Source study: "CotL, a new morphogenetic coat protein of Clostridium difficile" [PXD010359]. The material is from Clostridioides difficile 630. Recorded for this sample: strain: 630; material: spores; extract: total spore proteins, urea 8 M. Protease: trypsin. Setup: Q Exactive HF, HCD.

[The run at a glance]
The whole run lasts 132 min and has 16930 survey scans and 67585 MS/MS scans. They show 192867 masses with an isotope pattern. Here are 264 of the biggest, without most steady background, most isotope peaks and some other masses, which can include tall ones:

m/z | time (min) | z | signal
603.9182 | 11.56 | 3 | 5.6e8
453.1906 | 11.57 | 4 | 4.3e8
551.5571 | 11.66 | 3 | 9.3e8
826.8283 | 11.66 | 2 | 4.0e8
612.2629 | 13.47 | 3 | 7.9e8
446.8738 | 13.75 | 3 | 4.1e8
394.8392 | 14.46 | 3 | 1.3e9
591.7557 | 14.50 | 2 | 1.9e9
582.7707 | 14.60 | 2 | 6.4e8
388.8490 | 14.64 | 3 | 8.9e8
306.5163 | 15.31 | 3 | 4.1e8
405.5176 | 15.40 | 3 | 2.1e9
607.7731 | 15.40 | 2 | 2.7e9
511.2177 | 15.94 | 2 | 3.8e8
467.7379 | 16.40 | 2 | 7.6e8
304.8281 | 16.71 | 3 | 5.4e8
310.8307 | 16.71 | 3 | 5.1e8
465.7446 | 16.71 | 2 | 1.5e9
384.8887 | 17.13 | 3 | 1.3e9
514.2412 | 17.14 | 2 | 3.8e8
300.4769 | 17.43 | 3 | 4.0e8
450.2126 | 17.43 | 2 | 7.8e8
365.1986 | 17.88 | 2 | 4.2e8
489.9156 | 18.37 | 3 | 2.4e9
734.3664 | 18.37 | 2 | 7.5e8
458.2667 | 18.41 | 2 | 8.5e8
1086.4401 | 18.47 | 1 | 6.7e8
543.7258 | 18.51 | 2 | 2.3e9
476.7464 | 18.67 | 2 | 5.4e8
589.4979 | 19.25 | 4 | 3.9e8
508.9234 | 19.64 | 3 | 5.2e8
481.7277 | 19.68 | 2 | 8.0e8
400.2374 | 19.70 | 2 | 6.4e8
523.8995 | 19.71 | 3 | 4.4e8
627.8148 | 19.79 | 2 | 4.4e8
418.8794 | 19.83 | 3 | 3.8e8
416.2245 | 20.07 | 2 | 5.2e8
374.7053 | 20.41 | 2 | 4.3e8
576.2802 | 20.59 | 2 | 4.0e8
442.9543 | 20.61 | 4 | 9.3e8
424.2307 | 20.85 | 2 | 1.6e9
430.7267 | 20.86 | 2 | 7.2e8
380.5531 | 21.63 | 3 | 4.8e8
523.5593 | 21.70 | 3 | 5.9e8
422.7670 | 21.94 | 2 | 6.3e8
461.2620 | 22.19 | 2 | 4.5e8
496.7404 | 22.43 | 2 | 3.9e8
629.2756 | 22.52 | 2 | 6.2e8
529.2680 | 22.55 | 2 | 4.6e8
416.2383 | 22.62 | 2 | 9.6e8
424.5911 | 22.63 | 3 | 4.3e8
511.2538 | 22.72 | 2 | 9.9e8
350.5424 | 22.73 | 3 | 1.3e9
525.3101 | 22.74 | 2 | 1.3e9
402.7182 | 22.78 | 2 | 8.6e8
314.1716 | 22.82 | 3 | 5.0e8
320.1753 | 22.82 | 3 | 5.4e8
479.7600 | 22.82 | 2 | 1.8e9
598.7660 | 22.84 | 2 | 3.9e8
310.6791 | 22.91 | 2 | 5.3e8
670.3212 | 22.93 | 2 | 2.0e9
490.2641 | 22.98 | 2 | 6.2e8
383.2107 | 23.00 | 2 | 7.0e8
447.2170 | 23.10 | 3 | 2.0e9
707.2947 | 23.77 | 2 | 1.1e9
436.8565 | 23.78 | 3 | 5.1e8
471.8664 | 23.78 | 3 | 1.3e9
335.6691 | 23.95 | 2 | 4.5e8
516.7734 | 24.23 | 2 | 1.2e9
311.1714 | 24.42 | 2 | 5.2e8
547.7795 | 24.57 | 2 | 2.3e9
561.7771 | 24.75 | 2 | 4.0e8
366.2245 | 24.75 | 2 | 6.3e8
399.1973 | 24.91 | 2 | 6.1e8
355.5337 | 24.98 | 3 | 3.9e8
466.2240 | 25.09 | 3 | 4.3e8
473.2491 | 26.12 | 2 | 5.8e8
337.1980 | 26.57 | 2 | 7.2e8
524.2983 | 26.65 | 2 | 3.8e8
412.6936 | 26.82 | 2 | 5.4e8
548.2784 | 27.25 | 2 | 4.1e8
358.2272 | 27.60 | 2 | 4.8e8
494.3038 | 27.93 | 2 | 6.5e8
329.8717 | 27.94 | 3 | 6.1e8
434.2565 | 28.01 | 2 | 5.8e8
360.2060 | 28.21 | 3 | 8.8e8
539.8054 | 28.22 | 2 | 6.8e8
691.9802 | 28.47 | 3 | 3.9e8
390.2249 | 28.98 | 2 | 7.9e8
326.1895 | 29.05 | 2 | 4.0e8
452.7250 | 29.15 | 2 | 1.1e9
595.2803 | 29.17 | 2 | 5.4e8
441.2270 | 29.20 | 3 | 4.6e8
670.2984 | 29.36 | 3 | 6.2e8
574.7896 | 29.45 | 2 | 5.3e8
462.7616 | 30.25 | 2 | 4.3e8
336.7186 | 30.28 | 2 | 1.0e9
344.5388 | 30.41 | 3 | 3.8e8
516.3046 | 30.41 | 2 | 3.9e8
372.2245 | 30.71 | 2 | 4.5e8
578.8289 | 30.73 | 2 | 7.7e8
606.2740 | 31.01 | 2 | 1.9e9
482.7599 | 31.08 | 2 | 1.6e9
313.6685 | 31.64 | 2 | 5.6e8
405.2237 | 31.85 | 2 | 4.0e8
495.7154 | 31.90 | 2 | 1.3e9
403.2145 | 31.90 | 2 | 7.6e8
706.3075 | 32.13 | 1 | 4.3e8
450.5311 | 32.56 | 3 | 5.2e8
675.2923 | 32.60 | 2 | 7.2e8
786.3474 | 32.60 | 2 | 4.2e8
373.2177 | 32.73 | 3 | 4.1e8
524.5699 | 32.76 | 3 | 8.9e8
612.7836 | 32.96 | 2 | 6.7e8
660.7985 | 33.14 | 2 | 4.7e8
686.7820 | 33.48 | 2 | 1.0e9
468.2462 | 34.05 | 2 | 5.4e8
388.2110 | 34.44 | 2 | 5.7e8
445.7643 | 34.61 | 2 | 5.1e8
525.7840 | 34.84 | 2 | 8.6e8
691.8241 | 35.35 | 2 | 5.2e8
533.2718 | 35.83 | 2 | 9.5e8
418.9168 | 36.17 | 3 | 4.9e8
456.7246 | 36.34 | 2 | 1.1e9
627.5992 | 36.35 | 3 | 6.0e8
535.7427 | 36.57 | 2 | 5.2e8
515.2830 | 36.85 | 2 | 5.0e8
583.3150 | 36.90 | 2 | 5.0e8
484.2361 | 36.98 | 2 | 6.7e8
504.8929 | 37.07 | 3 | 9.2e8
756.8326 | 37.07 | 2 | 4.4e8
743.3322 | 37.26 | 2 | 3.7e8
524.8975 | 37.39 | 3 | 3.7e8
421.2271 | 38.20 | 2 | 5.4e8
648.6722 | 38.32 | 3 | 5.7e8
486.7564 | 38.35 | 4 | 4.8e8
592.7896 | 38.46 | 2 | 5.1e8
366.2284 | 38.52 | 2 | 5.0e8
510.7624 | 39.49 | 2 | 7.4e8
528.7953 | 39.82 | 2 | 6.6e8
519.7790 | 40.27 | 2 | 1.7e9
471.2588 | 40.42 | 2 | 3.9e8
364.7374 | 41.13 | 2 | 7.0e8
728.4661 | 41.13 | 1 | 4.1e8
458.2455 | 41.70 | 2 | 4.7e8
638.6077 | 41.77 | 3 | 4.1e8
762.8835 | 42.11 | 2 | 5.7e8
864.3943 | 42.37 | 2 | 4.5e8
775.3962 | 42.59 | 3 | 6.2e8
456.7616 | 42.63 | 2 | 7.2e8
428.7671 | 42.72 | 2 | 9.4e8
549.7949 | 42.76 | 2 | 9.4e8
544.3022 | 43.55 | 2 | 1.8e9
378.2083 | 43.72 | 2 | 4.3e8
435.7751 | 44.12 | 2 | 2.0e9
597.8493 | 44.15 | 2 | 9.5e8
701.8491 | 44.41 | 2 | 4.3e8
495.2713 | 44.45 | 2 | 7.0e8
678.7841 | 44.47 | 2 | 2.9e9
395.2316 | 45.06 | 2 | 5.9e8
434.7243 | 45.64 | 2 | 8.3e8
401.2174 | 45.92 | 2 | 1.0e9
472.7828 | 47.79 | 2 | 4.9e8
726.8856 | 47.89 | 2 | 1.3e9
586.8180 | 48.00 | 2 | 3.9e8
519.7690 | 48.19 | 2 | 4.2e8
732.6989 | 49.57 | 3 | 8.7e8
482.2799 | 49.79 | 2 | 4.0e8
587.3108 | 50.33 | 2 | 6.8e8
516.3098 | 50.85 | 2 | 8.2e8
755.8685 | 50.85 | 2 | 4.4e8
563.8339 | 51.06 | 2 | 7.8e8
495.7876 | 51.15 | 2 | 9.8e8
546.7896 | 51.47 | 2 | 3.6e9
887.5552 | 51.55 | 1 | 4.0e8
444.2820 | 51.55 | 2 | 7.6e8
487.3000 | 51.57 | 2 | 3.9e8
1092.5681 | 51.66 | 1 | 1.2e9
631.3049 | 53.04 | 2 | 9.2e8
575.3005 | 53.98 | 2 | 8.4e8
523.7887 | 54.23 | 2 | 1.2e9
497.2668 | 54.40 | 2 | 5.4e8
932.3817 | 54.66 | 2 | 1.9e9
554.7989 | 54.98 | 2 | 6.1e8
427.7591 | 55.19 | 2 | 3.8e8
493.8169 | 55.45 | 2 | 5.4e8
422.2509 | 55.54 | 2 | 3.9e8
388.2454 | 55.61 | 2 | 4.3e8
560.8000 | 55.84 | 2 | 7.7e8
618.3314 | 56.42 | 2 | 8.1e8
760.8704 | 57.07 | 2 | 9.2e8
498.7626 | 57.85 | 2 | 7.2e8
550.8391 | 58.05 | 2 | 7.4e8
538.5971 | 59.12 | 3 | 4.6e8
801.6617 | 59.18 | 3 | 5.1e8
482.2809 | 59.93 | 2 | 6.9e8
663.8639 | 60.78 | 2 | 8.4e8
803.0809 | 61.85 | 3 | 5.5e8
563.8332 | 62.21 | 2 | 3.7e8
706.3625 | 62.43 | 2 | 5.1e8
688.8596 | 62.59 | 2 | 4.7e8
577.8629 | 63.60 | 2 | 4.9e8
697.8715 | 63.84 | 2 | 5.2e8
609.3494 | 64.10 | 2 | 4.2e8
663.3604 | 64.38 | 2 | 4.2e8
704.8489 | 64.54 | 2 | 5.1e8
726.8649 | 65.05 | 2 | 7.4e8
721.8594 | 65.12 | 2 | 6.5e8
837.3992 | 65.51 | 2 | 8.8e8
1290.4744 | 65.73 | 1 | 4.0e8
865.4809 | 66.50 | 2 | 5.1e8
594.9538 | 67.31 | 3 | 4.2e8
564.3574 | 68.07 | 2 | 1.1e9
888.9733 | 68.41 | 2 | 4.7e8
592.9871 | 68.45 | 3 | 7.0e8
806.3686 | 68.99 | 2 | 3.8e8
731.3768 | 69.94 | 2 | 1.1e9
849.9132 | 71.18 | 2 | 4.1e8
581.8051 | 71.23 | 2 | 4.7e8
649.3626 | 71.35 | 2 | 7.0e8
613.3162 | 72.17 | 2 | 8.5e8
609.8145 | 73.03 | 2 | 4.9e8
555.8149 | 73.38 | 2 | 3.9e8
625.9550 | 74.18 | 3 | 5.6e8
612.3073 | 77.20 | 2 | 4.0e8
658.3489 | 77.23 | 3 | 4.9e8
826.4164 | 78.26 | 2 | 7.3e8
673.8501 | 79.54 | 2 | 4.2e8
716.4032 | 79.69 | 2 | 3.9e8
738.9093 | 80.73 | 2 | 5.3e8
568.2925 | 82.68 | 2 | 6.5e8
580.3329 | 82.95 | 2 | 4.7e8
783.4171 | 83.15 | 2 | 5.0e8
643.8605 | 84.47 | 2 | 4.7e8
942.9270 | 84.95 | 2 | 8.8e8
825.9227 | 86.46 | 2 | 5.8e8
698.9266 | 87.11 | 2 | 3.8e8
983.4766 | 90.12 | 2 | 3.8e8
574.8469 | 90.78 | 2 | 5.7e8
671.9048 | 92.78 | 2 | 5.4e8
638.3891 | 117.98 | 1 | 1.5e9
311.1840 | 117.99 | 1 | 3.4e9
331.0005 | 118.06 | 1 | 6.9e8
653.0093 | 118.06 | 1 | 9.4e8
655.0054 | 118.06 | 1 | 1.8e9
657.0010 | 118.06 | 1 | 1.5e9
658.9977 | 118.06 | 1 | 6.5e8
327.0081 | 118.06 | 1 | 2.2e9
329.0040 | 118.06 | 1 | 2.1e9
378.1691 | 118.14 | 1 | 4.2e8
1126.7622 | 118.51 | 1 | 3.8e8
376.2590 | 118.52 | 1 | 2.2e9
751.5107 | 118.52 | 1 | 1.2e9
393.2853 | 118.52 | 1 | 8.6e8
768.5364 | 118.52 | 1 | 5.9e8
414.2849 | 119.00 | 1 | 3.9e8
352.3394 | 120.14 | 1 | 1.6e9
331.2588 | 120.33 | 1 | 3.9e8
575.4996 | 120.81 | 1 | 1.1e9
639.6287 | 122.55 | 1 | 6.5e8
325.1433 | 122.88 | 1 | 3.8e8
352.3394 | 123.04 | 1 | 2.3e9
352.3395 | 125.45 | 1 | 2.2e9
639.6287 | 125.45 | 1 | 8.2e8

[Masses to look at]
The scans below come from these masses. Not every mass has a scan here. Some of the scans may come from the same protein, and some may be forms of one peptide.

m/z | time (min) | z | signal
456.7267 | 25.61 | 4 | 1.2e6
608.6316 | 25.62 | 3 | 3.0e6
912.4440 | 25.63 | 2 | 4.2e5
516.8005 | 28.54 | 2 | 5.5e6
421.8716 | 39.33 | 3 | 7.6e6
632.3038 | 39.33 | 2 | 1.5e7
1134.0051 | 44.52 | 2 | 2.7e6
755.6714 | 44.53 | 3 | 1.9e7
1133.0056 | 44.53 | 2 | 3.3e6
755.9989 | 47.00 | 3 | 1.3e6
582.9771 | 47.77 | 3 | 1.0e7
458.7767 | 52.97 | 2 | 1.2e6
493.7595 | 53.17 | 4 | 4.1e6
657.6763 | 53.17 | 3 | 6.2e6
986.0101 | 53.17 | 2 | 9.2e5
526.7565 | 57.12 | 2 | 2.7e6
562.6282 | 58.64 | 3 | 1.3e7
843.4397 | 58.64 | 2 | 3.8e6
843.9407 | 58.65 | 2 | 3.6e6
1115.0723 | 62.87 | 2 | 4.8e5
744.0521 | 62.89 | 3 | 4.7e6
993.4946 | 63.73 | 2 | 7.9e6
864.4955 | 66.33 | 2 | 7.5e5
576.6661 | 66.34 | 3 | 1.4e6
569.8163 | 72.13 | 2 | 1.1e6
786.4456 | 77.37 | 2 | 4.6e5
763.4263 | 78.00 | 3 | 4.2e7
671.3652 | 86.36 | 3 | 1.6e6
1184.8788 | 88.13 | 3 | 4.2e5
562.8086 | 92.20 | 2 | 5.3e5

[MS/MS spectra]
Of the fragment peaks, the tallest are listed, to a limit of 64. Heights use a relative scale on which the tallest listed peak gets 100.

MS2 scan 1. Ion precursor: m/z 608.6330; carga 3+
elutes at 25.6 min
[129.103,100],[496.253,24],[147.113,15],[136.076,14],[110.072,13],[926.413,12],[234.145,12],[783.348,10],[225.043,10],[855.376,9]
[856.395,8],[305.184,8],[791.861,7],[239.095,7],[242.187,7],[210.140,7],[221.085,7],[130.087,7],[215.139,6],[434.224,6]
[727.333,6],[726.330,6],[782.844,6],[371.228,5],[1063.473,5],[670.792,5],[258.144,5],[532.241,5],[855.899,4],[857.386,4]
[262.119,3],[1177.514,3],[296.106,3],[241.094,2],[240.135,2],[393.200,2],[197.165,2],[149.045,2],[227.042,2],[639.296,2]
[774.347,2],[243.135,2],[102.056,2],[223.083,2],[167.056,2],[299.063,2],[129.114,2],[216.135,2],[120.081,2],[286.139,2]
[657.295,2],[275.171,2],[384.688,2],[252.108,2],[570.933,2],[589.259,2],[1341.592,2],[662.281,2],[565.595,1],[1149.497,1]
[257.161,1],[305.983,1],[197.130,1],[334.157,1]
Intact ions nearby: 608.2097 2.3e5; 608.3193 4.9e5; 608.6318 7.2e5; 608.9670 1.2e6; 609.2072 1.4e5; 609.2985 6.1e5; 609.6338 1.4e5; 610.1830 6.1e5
Fragment matches: 147.113 is y1; 234.145 is y2; 305.184 is y3; 434.224 is y4; 726.330 is y6; 855.376 is y7; 926.413 is y8; 1063.473 is y9; 532.241 is y9++; 1177.514 is y10; 589.259 is y10++; 670.792 is y11++; 727.333 is y12++; 791.861 is y13++; 855.899 is y14++; 242.187 is b2; 371.228 is b3; 129.103 is y1-H2O; 130.087 is y1-NH3; 216.135 is y2-H2O; 662.281 is y11-NH3++; 782.844 is y13-H2O++; 783.348 is y13-NH3++; 215.139 is int EI-CO; 240.135 is int KE-H2O; 243.135 is int EI; 252.108 is int NH; 258.144 is int KE; 102.056 is immonium E; 110.072 is immonium H; 136.076 is immonium Y; 856.395 is y14++ isotope
Interpretation: IKEIYNHAEYEEASK (99%)

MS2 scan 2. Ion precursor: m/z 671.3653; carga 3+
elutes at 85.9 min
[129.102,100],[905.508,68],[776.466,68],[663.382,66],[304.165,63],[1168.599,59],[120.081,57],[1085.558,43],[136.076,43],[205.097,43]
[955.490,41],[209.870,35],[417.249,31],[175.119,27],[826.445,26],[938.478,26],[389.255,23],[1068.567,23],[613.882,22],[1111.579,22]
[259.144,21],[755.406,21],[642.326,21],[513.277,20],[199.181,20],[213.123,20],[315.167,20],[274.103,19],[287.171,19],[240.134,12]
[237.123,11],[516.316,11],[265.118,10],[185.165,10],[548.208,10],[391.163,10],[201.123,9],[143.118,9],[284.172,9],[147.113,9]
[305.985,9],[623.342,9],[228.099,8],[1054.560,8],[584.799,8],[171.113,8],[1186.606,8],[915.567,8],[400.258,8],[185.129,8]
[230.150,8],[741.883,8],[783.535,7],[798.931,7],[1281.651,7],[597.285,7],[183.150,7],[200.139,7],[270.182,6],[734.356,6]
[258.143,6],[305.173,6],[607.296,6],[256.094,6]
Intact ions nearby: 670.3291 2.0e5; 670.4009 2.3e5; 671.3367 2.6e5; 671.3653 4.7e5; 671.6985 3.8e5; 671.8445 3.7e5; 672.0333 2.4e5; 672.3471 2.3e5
Fragment matches: 147.113 is y1; 284.172 is y2; 513.277 is y4; 642.326 is y5; 755.406 is y6; 826.445 is y7; 955.490 is y8; 1054.560 is y9; 1111.579 is y10; 1168.599 is y11; 584.799 is y11++; 741.883 is y15++; 205.097 is b2; 304.165 is b3; 417.249 is b4; 129.102 is y1-H2O; 389.255 is a4; 240.134 is int IGS-H2O; 258.143 is int IGS; 270.182 is int GVI; 315.167 is int IGSG; 120.081 is immonium F
Interpretation: FGVIIGSGIGGVEAIETQHK (99%)

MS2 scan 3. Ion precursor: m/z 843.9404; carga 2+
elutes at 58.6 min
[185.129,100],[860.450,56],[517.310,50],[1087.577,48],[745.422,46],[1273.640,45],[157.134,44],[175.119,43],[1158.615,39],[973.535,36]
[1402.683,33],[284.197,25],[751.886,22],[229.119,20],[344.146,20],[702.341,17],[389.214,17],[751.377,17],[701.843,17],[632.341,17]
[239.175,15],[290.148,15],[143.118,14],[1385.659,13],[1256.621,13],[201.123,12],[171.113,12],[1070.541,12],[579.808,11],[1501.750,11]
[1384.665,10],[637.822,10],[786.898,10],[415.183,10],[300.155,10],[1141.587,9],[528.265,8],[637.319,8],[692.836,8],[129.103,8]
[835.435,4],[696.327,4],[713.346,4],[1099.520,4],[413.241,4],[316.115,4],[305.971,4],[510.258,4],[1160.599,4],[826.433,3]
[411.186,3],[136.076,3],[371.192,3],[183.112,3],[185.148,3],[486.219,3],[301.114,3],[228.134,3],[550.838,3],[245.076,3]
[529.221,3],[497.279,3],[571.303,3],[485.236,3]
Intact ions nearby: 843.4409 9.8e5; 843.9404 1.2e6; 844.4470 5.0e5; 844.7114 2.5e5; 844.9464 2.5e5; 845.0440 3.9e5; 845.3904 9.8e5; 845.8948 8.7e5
Fragment matches: 175.119 is y1; 290.148 is y2; 389.214 is y3; 517.310 is y4; 632.341 is y5; 745.422 is y6; 860.450 is y7; 973.535 is y8; 1087.577 is y9; 1158.615 is y10; 579.808 is y10++; 1273.640 is y11; 637.319 is y11++; 1402.683 is y12; 701.843 is y12++; 1501.750 is y13; 751.377 is y13++; 786.898 is y14++; 185.129 is b2; 284.197 is b3; 413.241 is b4; 528.265 is b5; 713.346 is b7; 826.433 is b8; 1070.541 is y9-NH3; 1141.587 is y10-NH3; 571.303 is y10-NH3++; 1256.621 is y11-NH3; 1384.665 is y12-H2O; 1385.659 is y12-NH3; 692.836 is y12-H2O++; 510.258 is b5-H2O; 696.327 is b7-NH3; 157.134 is a2; 143.118 is int AV-CO; 171.113 is int AV; 201.123 is int VE-CO; 228.134 is int NL; 229.119 is int VE; 245.076 is int ED; 300.155 is int AVE; 301.114 is int DAN; 316.115 is int EDA; 344.146 is int VED; 415.183 is int AVED; 637.822 is y11++ isotope; 702.341 is y12++ isotope; 751.886 is y13++ isotope
Interpretation: LAVEDANLDLDKVDR picked at isotope +1 (99%)

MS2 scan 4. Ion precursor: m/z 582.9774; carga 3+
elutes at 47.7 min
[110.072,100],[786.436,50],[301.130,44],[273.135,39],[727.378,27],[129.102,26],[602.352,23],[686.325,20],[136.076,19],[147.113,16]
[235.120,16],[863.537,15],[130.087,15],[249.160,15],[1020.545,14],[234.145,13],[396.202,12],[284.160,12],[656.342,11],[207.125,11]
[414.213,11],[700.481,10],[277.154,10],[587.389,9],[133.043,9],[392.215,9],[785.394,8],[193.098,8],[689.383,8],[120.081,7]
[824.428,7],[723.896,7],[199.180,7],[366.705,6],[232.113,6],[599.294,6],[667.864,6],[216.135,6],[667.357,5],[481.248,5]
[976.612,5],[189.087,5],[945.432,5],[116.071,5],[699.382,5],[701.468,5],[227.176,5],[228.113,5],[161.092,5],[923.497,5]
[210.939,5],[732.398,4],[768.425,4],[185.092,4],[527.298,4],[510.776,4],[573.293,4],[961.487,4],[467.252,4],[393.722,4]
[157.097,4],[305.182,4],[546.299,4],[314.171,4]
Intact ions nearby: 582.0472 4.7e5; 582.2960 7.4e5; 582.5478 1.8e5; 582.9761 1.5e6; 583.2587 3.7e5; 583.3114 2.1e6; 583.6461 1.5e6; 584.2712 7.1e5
Fragment matches: 147.113 is y1; 234.145 is y2; 305.182 is y3; 392.215 is y4; 602.352 is y6; 689.383 is y7; 786.436 is y8; 393.722 is y8++; 923.497 is y9; 1020.545 is y10; 510.776 is y10++; 546.299 is y11++; 667.357 is y13++; 723.896 is y14++; 301.130 is b2; 414.213 is b3; 527.298 is b4; 656.342 is b5; 727.378 is b6; 824.428 is b7; 961.487 is b8; 481.248 is b8++; 573.293 is b10++; 129.102 is y1-H2O; 130.087 is y1-NH3; 216.135 is y2-H2O; 768.425 is y8-H2O; 396.202 is b3-H2O; 273.135 is a2; 699.382 is a6; 157.097 is int PS-CO; 185.092 is int PS; 199.180 is int IL-CO; 207.125 is int PH-CO; 227.176 is int IL; 235.120 is int PH; 249.160 is int YI-CO; 277.154 is int YI; 314.171 is int LEA; 110.072 is immonium H; 136.076 is immonium Y; 667.864 is y13++ isotope
Interpretation: HYILEAPHPSPLSASK (99%)

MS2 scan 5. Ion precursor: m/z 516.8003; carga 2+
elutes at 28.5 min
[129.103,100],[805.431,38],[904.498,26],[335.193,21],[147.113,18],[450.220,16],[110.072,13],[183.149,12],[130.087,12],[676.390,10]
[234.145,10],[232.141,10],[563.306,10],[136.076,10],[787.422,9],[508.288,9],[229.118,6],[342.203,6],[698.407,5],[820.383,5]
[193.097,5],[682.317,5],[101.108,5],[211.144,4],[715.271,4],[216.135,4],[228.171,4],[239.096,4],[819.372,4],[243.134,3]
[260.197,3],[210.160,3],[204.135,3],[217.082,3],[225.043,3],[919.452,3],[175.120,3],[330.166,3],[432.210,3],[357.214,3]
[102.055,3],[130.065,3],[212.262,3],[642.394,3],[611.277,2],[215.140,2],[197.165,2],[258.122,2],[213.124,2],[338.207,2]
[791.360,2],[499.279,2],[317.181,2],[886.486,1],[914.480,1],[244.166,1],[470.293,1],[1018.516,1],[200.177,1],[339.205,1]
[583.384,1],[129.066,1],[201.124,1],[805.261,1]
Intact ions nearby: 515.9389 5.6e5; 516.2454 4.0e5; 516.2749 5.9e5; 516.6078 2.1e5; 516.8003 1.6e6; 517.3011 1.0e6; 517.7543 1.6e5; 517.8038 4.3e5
Fragment matches: 147.113 is y1; 234.145 is y2; 335.193 is y3; 450.220 is y4; 563.306 is y5; 676.390 is y6; 805.431 is y7; 904.498 is y8; 228.171 is b2; 357.214 is b3; 470.293 is b4; 583.384 is b5; 698.407 is b6; 886.486 is b8; 129.103 is y1-H2O; 130.087 is y1-NH3; 216.135 is y2-H2O; 317.181 is y3-H2O; 432.210 is y4-H2O; 787.422 is y7-H2O; 210.160 is b2-H2O; 211.144 is b2-NH3; 339.205 is b3-H2O; 101.108 is a1; 200.177 is a2; 508.288 is prec-NH3++; 201.124 is int VE-CO; 215.140 is int EL-CO; 217.082 is int DT; 229.118 is int VE; 243.134 is int EL; 330.166 is int IDT; 342.203 is int VEL; 102.055 is immonium E
Interpretation: KVELIDTSK (99%)

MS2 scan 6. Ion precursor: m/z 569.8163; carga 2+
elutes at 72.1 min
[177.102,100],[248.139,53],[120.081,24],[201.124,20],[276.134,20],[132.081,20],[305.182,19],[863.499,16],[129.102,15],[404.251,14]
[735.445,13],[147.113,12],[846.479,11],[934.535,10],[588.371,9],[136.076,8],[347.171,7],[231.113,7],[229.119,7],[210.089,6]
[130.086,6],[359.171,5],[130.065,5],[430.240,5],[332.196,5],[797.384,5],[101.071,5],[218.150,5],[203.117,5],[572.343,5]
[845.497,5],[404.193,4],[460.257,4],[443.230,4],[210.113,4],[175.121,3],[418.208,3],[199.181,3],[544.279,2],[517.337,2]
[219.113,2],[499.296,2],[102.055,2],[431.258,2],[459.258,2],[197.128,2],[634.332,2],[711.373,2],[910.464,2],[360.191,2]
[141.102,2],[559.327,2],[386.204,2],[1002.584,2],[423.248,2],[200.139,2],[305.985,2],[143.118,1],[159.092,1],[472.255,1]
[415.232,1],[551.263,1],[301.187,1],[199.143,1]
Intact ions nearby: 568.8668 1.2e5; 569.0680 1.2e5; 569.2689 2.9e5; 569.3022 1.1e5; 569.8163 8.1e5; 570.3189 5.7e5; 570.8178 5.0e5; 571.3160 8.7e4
Fragment matches: 147.113 is y1; 218.150 is y2; 305.182 is y3; 404.251 is y4; 517.337 is y5; 588.371 is y6; 735.445 is y7; 863.499 is y8; 934.535 is y9; 276.134 is b2; 404.193 is b3; 551.263 is b4; 129.102 is y1-H2O; 130.086 is y1-NH3; 200.139 is y2-H2O; 201.124 is y2-NH3; 846.479 is y8-NH3; 423.248 is y8-H2O++; 459.258 is y9-NH3++; 177.102 is a1; 248.139 is a2; 219.113 is int FA; 332.196 is int FAI; 347.171 is int AQF; 418.208 is int AQFA; 460.257 is int QFAI; 101.071 is immonium Q; 120.081 is immonium F
Interpretation: [+57.0215]-FAQFAIVSAK (85%); else something unlisted (15%)

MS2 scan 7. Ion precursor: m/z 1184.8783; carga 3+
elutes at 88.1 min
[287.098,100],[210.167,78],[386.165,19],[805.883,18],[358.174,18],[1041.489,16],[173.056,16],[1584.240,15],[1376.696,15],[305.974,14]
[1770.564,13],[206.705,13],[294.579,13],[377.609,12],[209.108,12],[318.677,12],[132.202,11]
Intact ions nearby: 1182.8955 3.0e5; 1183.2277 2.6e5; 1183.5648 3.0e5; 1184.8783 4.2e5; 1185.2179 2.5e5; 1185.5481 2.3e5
Fragment matches: 173.056 is b2; 287.098 is b3; 386.165 is b4; 358.174 is a4
Interpretation: DGNVPLEEVDYINAHGTSTYYNDLYETM[+15.9949]AIK picked at isotope +1 (50%); else something unlisted (50%)

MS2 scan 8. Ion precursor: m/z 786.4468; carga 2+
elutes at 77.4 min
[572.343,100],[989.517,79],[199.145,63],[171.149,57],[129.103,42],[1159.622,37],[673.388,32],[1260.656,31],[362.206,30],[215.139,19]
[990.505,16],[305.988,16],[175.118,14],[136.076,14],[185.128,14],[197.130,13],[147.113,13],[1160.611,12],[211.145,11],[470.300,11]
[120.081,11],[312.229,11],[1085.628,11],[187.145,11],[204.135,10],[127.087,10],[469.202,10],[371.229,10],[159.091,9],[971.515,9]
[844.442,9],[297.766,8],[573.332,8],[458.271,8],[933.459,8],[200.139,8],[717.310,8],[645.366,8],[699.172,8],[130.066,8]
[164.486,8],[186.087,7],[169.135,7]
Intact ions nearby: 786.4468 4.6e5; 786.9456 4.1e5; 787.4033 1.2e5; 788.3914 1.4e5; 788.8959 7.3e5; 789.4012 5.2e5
Fragment matches: 147.113 is y1; 204.135 is y2; 362.206 is y4; 572.343 is y6; 673.388 is y7; 989.517 is y10; 1159.622 is y12; 1260.656 is y13; 199.145 is b2; 312.229 is b3; 470.300 is b5; 129.103 is y1-H2O; 971.515 is y10-H2O; 171.149 is a2; 187.145 is int IT-CO; 197.130 is int IT-H2O; 211.145 is int PL; 215.139 is int IT; 371.229 is int VITG
Interpretation: VVITGLGC[+57.0215]VTPLGTGK (99%)

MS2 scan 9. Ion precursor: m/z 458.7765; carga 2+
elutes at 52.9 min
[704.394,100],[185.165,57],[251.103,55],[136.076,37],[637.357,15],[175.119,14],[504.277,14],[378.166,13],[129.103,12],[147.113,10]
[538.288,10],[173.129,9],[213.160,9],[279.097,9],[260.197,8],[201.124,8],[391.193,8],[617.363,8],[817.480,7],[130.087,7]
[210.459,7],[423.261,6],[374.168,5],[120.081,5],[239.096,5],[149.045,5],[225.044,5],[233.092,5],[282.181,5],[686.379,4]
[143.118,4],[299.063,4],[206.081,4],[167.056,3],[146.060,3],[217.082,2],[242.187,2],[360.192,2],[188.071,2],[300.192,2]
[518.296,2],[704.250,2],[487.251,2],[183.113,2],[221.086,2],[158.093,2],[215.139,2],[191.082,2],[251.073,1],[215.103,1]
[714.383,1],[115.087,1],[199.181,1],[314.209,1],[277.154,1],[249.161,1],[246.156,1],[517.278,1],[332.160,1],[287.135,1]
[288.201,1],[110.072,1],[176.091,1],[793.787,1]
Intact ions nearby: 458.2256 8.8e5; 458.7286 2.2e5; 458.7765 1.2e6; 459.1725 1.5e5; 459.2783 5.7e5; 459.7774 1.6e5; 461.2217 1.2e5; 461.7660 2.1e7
Fragment matches: 175.119 is y1; 391.193 is y3; 504.277 is y4; 617.363 is y5; 704.394 is y6; 817.480 is y7; 213.160 is b2; 300.192 is b3; 158.093 is y1-NH3; 287.135 is y2-NH3; 374.168 is y3-NH3; 487.251 is y4-NH3; 686.379 is y6-H2O; 282.181 is b3-H2O; 185.165 is a2; 173.129 is int IS-CO; 183.113 is int IS-H2O; 201.124 is int IS; 217.082 is int SE; 314.209 is int ISI
Interpretation: VISILSER (99%)
Another precursor seems to contribute: DYVDYLK (2+, m/z 458.23): 147.113 is y1; 260.197 is y2; 279.097 is b2; 378.166 is b3; 423.261 is y3; 538.288 is y4; 637.357 is y5

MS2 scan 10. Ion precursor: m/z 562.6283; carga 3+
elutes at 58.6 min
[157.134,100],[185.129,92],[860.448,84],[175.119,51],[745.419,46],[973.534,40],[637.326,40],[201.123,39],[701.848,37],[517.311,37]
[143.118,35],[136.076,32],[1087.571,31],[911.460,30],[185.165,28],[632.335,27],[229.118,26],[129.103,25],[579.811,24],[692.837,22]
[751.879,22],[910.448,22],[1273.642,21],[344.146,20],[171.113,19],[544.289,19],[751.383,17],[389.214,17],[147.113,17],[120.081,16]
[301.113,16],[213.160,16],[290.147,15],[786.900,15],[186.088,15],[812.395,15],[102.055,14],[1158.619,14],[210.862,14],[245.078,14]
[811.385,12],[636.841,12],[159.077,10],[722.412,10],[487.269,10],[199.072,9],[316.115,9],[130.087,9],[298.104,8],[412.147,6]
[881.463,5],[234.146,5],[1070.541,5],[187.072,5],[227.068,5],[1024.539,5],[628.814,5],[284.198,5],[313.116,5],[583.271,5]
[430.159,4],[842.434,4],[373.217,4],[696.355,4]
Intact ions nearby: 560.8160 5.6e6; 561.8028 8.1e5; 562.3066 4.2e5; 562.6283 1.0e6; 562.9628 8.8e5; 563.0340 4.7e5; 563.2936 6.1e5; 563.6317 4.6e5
Fragment matches: 175.119 is y1; 290.147 is y2; 389.214 is y3; 517.311 is y4; 632.335 is y5; 745.419 is y6; 373.217 is y6++; 860.448 is y7; 973.534 is y8; 487.269 is y8++; 1087.571 is y9; 544.289 is y9++; 1158.619 is y10; 579.811 is y10++; 1273.642 is y11; 637.326 is y11++; 701.848 is y12++; 751.383 is y13++; 786.900 is y14++; 185.129 is b2; 284.198 is b3; 842.434 is y7-H2O; 1070.541 is y9-NH3; 628.814 is y11-NH3++; 692.837 is y12-H2O++; 157.134 is a2; 143.118 is int AV-CO; 159.077 is int DA-CO; 171.113 is int AV; 186.088 is int AN; 187.072 is int DA; 201.123 is int VE-CO; 227.068 is int ED-H2O; 229.118 is int VE; 245.078 is int ED; 298.104 is int EDA-H2O; 301.113 is int DAN; 316.115 is int EDA; 344.146 is int VED; 430.159 is int EDAN; 102.055 is immonium E; 751.879 is y13++ isotope
Interpretation: LAVEDANLDLDKVDR (99%)

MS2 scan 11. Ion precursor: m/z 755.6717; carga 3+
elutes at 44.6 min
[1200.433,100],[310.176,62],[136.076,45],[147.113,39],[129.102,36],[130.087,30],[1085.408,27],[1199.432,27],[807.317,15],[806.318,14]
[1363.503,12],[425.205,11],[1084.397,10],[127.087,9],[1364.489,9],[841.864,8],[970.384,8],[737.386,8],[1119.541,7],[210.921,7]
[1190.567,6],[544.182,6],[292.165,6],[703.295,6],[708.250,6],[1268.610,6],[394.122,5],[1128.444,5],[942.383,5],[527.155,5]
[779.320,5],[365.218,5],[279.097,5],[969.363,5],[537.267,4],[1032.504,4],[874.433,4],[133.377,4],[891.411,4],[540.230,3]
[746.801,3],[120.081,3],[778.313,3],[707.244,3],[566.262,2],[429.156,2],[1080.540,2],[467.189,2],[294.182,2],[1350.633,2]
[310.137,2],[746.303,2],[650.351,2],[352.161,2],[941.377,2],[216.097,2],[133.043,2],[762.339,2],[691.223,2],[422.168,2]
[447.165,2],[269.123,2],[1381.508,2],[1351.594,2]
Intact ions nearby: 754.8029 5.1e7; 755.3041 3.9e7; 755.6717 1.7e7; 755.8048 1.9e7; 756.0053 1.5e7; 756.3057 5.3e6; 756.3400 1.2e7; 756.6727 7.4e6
Fragment matches: 147.113 is y1; 294.182 is y2; 365.218 is y3; 537.267 is y5; 650.351 is y6; 737.386 is y7; 874.433 is y8; 1032.504 is y10; 1119.541 is y11; 1190.567 is y12; 1350.633 is y13; 841.864 is y16++; 891.411 is y17++; 269.123 is b3; 129.102 is y1-H2O; 130.087 is y1-NH3; 352.161 is b4-H2O; 467.189 is b5-NH3; 566.262 is b6-NH3; 1128.444 is b11-H2O; 942.383 is b19-NH3++; 127.087 is a2; 216.097 is int ASG; 120.081 is immonium F; 133.043 is immonium C(cam)
Interpretation: GPNTNVC[+57.0215]TAC[+57.0215]ASGTHSIGDAFK (99%)

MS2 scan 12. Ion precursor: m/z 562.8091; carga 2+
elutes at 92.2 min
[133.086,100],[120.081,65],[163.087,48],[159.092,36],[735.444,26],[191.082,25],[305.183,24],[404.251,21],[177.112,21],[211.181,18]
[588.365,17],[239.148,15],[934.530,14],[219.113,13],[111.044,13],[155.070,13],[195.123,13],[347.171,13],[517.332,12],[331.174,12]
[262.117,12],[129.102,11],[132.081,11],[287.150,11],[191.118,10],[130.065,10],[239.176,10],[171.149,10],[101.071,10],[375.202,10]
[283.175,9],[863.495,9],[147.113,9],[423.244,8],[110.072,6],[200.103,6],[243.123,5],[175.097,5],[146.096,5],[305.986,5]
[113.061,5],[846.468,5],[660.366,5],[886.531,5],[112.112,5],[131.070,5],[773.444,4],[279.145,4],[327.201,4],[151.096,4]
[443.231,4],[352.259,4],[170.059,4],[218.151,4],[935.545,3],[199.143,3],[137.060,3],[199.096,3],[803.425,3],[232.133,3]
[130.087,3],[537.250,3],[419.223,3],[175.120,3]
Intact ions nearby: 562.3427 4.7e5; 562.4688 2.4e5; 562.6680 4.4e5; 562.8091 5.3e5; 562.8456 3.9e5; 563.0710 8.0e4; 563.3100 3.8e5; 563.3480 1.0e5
Compared with scan 6, this peptide measures about 14.01 Da lighter. The peaks in common include that scan's y2, y3, y4, y5, y6, y7, y8 and y9. Moved by the same mass: that scan's b2 to 262.117, b4 to 537.250.
Fragment matches: 147.113 is y1; 218.151 is y2; 305.183 is y3; 404.251 is y4; 517.332 is y5; 588.365 is y6; 735.444 is y7; 863.495 is y8; 934.530 is y9; 191.082 is b1; 262.117 is b2; 537.250 is b4; 129.102 is y1-H2O; 130.087 is y1-NH3; 846.468 is y8-NH3; 423.244 is y8-H2O++; 163.087 is a1; 347.171 is int AQF; 101.071 is immonium Q; 120.081 is immonium F
Interpretation: [+43.0058]-FAQFAIVSAK (85%); else something unlisted (15%)

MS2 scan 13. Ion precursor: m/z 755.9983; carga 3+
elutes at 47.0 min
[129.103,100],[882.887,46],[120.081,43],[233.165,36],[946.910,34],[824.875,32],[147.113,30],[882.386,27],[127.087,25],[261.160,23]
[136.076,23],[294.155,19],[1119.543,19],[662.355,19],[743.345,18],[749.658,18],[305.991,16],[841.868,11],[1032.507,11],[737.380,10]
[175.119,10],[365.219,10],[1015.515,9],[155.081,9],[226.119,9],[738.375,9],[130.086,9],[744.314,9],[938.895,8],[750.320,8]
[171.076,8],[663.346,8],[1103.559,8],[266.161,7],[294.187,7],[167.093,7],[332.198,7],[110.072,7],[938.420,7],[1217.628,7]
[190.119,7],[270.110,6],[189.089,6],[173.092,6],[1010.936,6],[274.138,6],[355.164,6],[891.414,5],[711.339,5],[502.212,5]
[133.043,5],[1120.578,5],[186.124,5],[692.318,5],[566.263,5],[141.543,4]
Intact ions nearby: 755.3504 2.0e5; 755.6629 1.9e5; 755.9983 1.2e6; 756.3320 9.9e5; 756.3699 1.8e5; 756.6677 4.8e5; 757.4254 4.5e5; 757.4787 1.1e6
Against scan 11, the neutral mass is about 0.98 Da heavier. The peaks in common include that scan's y1, y2, y3, y7, y10, y11, y16++ and y17++. Moved by the same mass: that scan's b3 to 270.110.
Fragment matches: 147.113 is y1; 294.187 is y2; 365.219 is y3; 737.380 is y7; 1032.507 is y10; 1119.543 is y11; 711.339 is y14++; 841.868 is y16++; 891.414 is y17++; 155.081 is b2; 270.110 is b3; 129.103 is y1-H2O; 130.086 is y1-NH3; 882.386 is y17-H2O++; 882.887 is y17-NH3++; 566.263 is b6-H2O; 127.087 is a2; 750.320 is prec-NH3+++; 110.072 is immonium H; 120.081 is immonium F; 133.043 is immonium C(cam)
Interpretation: GPN[+0.9840]TNVC[+57.0215]TAC[+57.0215]ASGTHSIGDAFK (75%); else GPNTN[+0.9840]VC[+57.0215]TAC[+57.0215]ASGTHSIGDAFK (15%)

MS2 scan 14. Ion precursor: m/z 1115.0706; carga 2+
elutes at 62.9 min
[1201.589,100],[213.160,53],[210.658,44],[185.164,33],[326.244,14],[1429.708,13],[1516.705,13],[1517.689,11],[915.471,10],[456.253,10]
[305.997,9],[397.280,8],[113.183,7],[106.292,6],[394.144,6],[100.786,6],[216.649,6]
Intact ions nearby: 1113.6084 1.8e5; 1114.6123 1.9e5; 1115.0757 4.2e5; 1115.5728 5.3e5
Fragment matches: 456.253 is y4; 1201.589 is y11; 1429.708 is y13; 1516.705 is y14; 213.160 is b2; 326.244 is b3; 397.280 is b4; 915.471 is b10; 185.164 is a2
Interpretation: IVIATGGTSDIPVADEAYHTAK (90%)

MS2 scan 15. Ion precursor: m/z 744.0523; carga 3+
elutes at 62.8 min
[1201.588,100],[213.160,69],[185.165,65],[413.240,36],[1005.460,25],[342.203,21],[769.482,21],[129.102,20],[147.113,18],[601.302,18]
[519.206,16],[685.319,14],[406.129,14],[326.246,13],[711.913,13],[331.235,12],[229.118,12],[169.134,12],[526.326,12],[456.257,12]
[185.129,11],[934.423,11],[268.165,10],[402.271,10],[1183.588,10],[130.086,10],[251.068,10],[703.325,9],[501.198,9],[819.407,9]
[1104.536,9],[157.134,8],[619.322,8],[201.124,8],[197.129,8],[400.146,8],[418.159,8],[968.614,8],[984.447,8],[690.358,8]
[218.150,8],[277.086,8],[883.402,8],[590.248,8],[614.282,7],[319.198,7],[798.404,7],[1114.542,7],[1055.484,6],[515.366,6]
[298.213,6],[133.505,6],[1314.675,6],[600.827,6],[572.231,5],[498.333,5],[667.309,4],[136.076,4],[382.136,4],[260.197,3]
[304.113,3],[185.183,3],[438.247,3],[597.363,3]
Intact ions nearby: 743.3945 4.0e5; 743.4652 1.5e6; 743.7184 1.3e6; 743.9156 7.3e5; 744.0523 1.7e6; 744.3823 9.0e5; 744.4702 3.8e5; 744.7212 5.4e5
Fragment matches: 147.113 is y1; 218.150 is y2; 319.198 is y3; 456.257 is y4; 619.322 is y5; 690.358 is y6; 819.407 is y7; 934.423 is y8; 1005.460 is y9; 1104.536 is y10; 1201.588 is y11; 601.302 is y11++; 1314.675 is y12; 213.160 is b2; 326.246 is b3; 498.333 is b5; 129.102 is y1-H2O; 130.086 is y1-NH3; 201.124 is y2-NH3; 438.247 is y4-H2O; 1183.588 is y11-H2O; 185.165 is a2; 157.134 is int IA-CO; 169.134 is int PV-CO; 185.129 is int IA; 197.129 is int PV; 229.118 is int DI; 268.165 is int PVA; 304.113 is int TSD; 136.076 is immonium Y
Interpretation: IVIATGGTSDIPVADEAYHTAK picked at isotope +1 (99%)

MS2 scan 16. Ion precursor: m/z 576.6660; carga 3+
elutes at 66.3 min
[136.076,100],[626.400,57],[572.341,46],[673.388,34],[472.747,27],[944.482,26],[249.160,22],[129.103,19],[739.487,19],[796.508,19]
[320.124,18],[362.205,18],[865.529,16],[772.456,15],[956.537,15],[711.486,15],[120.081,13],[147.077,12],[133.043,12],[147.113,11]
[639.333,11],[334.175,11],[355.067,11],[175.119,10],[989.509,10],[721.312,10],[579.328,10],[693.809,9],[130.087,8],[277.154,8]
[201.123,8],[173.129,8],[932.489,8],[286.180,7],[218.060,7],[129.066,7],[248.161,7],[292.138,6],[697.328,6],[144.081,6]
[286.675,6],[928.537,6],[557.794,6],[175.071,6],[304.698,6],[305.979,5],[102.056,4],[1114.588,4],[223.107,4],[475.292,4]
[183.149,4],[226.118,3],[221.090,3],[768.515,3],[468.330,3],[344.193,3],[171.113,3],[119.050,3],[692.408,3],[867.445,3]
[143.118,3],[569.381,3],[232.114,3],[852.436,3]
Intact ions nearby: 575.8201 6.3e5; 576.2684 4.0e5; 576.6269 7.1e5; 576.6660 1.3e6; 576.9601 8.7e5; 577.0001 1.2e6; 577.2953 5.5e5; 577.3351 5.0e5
Against scan 8, the neutral mass is about 156.10 Da heavier. Shared peaks include that scan's y1, y4, y6, y7 and y10. Shifted by that mass: that scan's b3 to 468.330 (b4 here), b5 to 626.400 (b6 here).
Fragment matches: 147.113 is y1; 362.205 is y4; 475.292 is y5; 572.341 is y6; 286.675 is y6++; 673.388 is y7; 772.456 is y8; 932.489 is y9; 989.509 is y10; 468.330 is b4; 569.381 is b5; 626.400 is b6; 739.487 is b7; 796.508 is b8; 956.537 is b9; 129.103 is y1-H2O; 130.087 is y1-NH3; 344.193 is y4-H2O; 120.081 is b2-NH3++; 304.698 is b6-H2O++; 711.486 is a7; 768.515 is a8; 928.537 is a9; 133.043 is immonium C(cam)
Interpretation: RVVITGLGC[+57.0215]VTPLGTGK (98%)

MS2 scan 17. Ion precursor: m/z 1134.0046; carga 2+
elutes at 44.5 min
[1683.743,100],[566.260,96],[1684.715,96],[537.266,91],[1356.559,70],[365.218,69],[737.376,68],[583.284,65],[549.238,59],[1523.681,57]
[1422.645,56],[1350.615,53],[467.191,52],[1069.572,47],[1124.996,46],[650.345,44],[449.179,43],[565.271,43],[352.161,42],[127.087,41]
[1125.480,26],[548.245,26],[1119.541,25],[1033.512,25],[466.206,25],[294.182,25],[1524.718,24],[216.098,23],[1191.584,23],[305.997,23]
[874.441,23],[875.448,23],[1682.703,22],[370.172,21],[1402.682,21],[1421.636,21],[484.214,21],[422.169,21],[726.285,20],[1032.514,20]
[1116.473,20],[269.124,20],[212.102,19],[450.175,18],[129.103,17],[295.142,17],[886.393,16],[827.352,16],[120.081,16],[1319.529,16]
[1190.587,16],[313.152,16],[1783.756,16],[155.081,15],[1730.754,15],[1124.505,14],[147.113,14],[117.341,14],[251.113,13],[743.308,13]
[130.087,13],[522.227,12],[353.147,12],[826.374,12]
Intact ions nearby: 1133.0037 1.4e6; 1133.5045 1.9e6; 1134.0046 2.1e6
Fragment matches: 147.113 is y1; 294.182 is y2; 365.218 is y3; 537.266 is y5; 650.345 is y6; 737.376 is y7; 874.441 is y8; 1032.514 is y10; 1119.541 is y11; 1190.587 is y12; 1350.615 is y13; 1421.636 is y14; 1682.703 is y16; 155.081 is b2; 269.124 is b3; 370.172 is b4; 484.214 is b5; 583.284 is b6; 743.308 is b7; 129.103 is y1-H2O; 130.087 is y1-NH3; 251.113 is b3-H2O; 352.161 is b4-H2O; 353.147 is b4-NH3; 466.206 is b5-H2O; 467.191 is b5-NH3; 565.271 is b6-H2O; 566.260 is b6-NH3; 726.285 is b7-NH3; 127.087 is a2; 1124.505 is prec-NH3++; 212.102 is int PN; 216.098 is int NT; 295.142 is int PNT-H2O; 313.152 is int PNT; 120.081 is immonium F; 875.448 is y8 isotope; 1033.512 is y10 isotope; 1191.584 is y12 isotope; 1422.645 is y14 isotope
Interpretation: GPNTNVC[+57.0215]TAC[+57.0215]ASGTHSIGDAFK picked at isotope +2 (99%)

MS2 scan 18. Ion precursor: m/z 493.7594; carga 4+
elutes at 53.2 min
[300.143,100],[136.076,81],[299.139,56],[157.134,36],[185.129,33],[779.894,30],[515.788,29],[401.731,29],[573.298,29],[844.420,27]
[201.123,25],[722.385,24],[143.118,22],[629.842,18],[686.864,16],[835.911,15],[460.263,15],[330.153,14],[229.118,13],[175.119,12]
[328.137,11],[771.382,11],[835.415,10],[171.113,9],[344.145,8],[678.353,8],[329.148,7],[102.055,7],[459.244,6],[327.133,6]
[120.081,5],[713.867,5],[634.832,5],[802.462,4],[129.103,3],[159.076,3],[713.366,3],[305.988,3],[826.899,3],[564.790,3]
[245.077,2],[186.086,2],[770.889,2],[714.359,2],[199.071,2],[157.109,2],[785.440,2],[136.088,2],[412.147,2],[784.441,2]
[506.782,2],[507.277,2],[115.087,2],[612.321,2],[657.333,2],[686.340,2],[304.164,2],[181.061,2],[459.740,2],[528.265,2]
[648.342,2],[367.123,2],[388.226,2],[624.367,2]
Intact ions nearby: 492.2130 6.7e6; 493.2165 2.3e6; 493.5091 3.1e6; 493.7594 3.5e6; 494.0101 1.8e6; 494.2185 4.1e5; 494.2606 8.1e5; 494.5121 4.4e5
Fragment matches: 175.119 is y1; 304.164 is y2; 460.263 is y3; 802.462 is y6; 401.731 is y6++; 459.244 is y7++; 515.788 is y8++; 573.298 is y9++; 629.842 is y10++; 686.864 is y11++; 722.385 is y12++; 779.894 is y13++; 844.420 is y14++; 185.129 is b2; 528.265 is b5; 157.109 is y1-H2O; 657.333 is y5-NH3; 784.441 is y6-H2O; 506.782 is y8-H2O++; 507.277 is y8-NH3++; 564.790 is y9-NH3++; 678.353 is y11-NH3++; 713.867 is y12-NH3++; 770.889 is y13-H2O++; 771.382 is y13-NH3++; 835.415 is y14-H2O++; 835.911 is y14-NH3++; 157.134 is a2; 143.118 is int AV-CO; 171.113 is int AV; 186.086 is int AN; 201.123 is int VE-CO; 229.118 is int VE; 245.077 is int ED; 344.145 is int VED; 102.055 is immonium E; 785.440 is y6-H2O isotope
Interpretation: LAVEDANLDLDKVDRER picked at isotope +1 (99%)

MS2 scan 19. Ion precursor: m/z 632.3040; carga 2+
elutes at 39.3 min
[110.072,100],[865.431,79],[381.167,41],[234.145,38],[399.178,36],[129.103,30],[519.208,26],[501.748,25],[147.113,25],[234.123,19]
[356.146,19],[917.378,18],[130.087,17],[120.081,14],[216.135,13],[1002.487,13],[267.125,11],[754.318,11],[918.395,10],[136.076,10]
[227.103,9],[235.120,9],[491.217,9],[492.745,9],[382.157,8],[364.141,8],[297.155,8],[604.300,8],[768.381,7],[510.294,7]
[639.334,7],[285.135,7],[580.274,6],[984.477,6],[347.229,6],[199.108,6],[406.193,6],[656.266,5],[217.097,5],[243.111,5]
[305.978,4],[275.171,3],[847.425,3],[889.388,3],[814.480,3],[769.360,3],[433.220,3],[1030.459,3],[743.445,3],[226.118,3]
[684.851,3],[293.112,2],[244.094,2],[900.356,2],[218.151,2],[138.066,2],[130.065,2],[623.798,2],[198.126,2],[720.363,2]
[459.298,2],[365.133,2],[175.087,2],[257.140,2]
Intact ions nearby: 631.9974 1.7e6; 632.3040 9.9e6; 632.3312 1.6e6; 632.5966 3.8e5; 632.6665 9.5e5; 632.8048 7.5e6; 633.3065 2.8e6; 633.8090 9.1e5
Fragment matches: 147.113 is y1; 234.145 is y2; 347.229 is y3; 510.294 is y4; 639.334 is y5; 768.381 is y6; 865.431 is y7; 433.220 is y7++; 1002.487 is y8; 501.748 is y8++; 399.178 is b3; 754.318 is b6; 917.378 is b7; 1030.459 is b8; 129.103 is y1-H2O; 130.087 is y1-NH3; 216.135 is y2-H2O; 847.425 is y7-H2O; 984.477 is y8-H2O; 492.745 is y8-H2O++; 381.167 is b3-H2O; 900.356 is b7-NH3; 234.123 is a2; 889.388 is a7; 623.798 is prec-NH3++; 199.108 is int PE-CO; 227.103 is int PE; 235.120 is int HP; 257.140 is int FH-CO; 285.135 is int FH; 293.112 is int EY; 356.146 is int PEE; 519.208 is int PEEY; 110.072 is immonium H; 120.081 is immonium F; 136.076 is immonium Y
Interpretation: NFHPEEYISK (99%)

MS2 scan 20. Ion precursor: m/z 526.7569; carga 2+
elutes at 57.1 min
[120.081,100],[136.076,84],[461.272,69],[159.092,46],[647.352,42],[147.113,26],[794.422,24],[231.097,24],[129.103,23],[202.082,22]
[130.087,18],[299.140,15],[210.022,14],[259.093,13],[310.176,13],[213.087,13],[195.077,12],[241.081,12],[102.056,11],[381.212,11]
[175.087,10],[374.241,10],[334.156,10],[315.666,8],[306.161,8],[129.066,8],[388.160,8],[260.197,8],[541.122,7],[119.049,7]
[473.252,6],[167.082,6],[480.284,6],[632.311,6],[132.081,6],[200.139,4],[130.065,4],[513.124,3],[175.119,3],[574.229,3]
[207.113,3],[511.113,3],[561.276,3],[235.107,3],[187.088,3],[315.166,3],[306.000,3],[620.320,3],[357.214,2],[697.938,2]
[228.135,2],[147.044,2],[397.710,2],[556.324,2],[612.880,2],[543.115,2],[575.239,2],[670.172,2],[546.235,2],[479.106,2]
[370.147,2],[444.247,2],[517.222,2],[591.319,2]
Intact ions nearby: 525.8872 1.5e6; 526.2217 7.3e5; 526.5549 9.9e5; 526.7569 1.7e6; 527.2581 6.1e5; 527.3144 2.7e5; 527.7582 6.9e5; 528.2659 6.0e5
Fragment matches: 147.113 is y1; 260.197 is y2; 374.241 is y3; 461.272 is y4; 647.352 is y5; 794.422 is y6; 397.710 is y6++; 259.093 is b2; 129.103 is y1-H2O; 130.087 is y1-NH3; 357.214 is y3-NH3; 444.247 is y4-NH3; 315.666 is y5-NH3++; 241.081 is b2-H2O; 574.229 is b4-H2O; 102.056 is a1; 231.097 is a2; 200.139 is int NI-CO; 202.082 is int SN; 228.135 is int NI; 306.161 is int FW-CO; 315.166 is int SNI; 334.156 is int FW; 388.160 is int WSN; 120.081 is immonium F; 159.092 is immonium W
Interpretation: EEFWSNIK (99%)

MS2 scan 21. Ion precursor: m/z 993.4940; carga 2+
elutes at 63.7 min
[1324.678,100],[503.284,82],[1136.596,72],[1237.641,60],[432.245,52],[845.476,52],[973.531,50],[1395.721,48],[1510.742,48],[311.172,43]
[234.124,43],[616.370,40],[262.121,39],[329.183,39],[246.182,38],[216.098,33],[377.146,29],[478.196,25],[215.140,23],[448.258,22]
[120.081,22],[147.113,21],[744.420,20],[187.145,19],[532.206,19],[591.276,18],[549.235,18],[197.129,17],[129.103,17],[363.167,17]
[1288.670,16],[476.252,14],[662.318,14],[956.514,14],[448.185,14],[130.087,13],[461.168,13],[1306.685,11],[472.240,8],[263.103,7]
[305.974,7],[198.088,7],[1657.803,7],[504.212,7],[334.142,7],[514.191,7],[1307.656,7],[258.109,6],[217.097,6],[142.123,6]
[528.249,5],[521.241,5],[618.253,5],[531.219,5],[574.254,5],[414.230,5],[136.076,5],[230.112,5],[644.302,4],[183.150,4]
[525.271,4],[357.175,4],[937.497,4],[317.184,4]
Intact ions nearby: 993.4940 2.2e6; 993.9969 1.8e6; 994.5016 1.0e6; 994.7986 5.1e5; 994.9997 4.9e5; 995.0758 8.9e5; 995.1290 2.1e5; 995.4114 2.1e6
Fragment matches: 147.113 is y1; 246.182 is y2; 432.245 is y4; 503.284 is y5; 616.370 is y6; 744.420 is y7; 845.476 is y8; 973.531 is y9; 1136.596 is y10; 1237.641 is y11; 1324.678 is y12; 1395.721 is y13; 1510.742 is y14; 1657.803 is y15; 215.140 is b2; 329.183 is b3; 476.252 is b4; 591.276 is b5; 662.318 is b6; 129.103 is y1-H2O; 130.087 is y1-NH3; 956.514 is y9-NH3; 1307.656 is y12-NH3; 197.129 is b2-H2O; 311.172 is b3-H2O; 574.254 is b5-NH3; 644.302 is b6-H2O; 187.145 is a2; 448.258 is a4; 198.088 is int TN-H2O; 216.098 is int TN; 230.112 is int QT; 234.124 is int NF-CO; 258.109 is int AGE; 262.121 is int NF; 263.103 is int FD; 334.142 is int FDA; 363.167 is int TNF; 377.146 is int NFD; 448.185 is int NFDA; 478.196 is int TNFD; 120.081 is immonium F; 136.076 is immonium Y
Interpretation: ITNFDASTYQTQIAGEVK (99%)

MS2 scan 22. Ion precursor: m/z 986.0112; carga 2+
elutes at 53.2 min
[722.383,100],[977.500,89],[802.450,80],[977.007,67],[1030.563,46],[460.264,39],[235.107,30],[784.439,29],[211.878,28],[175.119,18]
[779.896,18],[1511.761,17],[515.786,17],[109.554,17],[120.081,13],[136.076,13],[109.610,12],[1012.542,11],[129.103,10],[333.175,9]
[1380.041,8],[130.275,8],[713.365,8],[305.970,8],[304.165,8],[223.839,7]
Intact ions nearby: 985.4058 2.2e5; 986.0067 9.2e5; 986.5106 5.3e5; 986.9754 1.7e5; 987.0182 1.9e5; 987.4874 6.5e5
Relative to scan 10, the neutral mass is about 285.14 Da heavier. The peaks in common include scan 10's y1. Moved by the same mass, divided by the ion's charge: scan 10's y4 to 802.450 (y6 here), y6 to 1030.563 (y8 here), y6++ to 515.786 (y8++ here), y10++ to 722.383 (y12++ here), y11++ to 779.896 (y13++ here).
Fragment matches: 175.119 is y1; 304.165 is y2; 460.264 is y3; 802.450 is y6; 1030.563 is y8; 515.786 is y8++; 722.383 is y12++; 779.896 is y13++; 1511.761 is b14; 784.439 is y6-H2O; 977.007 is prec-H2O++; 977.500 is prec-NH3++
Interpretation: LAVEDANLDLDKVDRER (90%)

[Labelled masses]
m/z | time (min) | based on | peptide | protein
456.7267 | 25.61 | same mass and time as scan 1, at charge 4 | IKEIYNHAEYEEASK | NCAIR-mutase (PurE)-related protein (Q18CT4)
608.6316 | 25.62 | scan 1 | IKEIYNHAEYEEASK | NCAIR-mutase (PurE)-related protein (Q18CT4)
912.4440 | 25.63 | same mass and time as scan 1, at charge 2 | IKEIYNHAEYEEASK | NCAIR-mutase (PurE)-related protein (Q18CT4)
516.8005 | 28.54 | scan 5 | KVELIDTSK | ung
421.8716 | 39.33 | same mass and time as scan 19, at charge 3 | NFHPEEYISK | fabF
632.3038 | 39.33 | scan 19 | NFHPEEYISK | fabF
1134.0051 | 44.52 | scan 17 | GPNTNVC[+57.0215]TAC[+57.0215]ASGTHSIGDAFK picked at isotope +2 | fabF
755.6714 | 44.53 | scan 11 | GPNTNVC[+57.0215]TAC[+57.0215]ASGTHSIGDAFK | fabF
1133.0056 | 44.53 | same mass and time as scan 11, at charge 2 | GPNTNVC[+57.0215]TAC[+57.0215]ASGTHSIGDAFK | fabF
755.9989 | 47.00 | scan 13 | GPN[+0.9840]TNVC[+57.0215]TAC[+57.0215]ASGTHSIGDAFK (uncertain) | fabF
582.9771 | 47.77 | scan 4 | HYILEAPHPSPLSASK | ung
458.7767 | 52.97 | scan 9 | VISILSER | ung
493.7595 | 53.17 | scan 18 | LAVEDANLDLDKVDRER picked at isotope +1 | fabF
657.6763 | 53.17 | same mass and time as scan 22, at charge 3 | LAVEDANLDLDKVDRER | fabF
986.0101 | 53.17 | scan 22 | LAVEDANLDLDKVDRER | fabF
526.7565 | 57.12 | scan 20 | EEFWSNIK | fabF
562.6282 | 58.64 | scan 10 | LAVEDANLDLDKVDR | fabF
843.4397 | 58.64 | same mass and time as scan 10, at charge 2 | LAVEDANLDLDKVDR | fabF
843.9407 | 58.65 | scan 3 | LAVEDANLDLDKVDR picked at isotope +1 | fabF
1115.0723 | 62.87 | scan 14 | IVIATGGTSDIPVADEAYHTAK | NCAIR-mutase (PurE)-related protein (Q18CT4)
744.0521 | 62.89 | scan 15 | IVIATGGTSDIPVADEAYHTAK picked at isotope +1 | NCAIR-mutase (PurE)-related protein (Q18CT4)
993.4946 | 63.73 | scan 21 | ITNFDASTYQTQIAGEVK | fabF
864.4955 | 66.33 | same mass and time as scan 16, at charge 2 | RVVITGLGC[+57.0215]VTPLGTGK | fabF
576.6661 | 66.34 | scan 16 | RVVITGLGC[+57.0215]VTPLGTGK | fabF
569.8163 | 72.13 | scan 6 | [+57.0215]-FAQFAIVSAK | fabF
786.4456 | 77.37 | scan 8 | VVITGLGC[+57.0215]VTPLGTGK | fabF
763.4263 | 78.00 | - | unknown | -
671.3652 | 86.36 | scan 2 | FGVIIGSGIGGVEAIETQHK | fabF
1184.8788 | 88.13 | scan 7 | DGNVPLEEVDYINAHGTSTYYNDLYETM[+15.9949]AIK picked at isotope +1 (uncertain) | fabF, if the peptide is right
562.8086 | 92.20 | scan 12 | [+43.0058]-FAQFAIVSAK | fabF

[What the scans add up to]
- Scans 1, 14 and 15: 2 peptides of NCAIR-mutase (PurE)-related protein (CD630_01950, Q18CT4). These scans cover residues 88-102 and 119-140 of its 246 residues.
- Scans 2, 3, 6, 8, 10, 11, 12, 13, 16, 17, 18, 19, 20, 21 and 22: 10 peptides of 3-oxoacyl-[acyl-carrier-protein] synthase 2 (fabF, Q18B43). These scans cover residues 4-28, 37-64, 73-119 and 154-175 of its 412 residues. Scan 7 may belong here too.
- Scans 4, 5 and 9: 3 peptides of Uracil-DNA glycosylase (ung, Q182G9). These scans cover residues 147-154 and 170-194 of its 224 residues.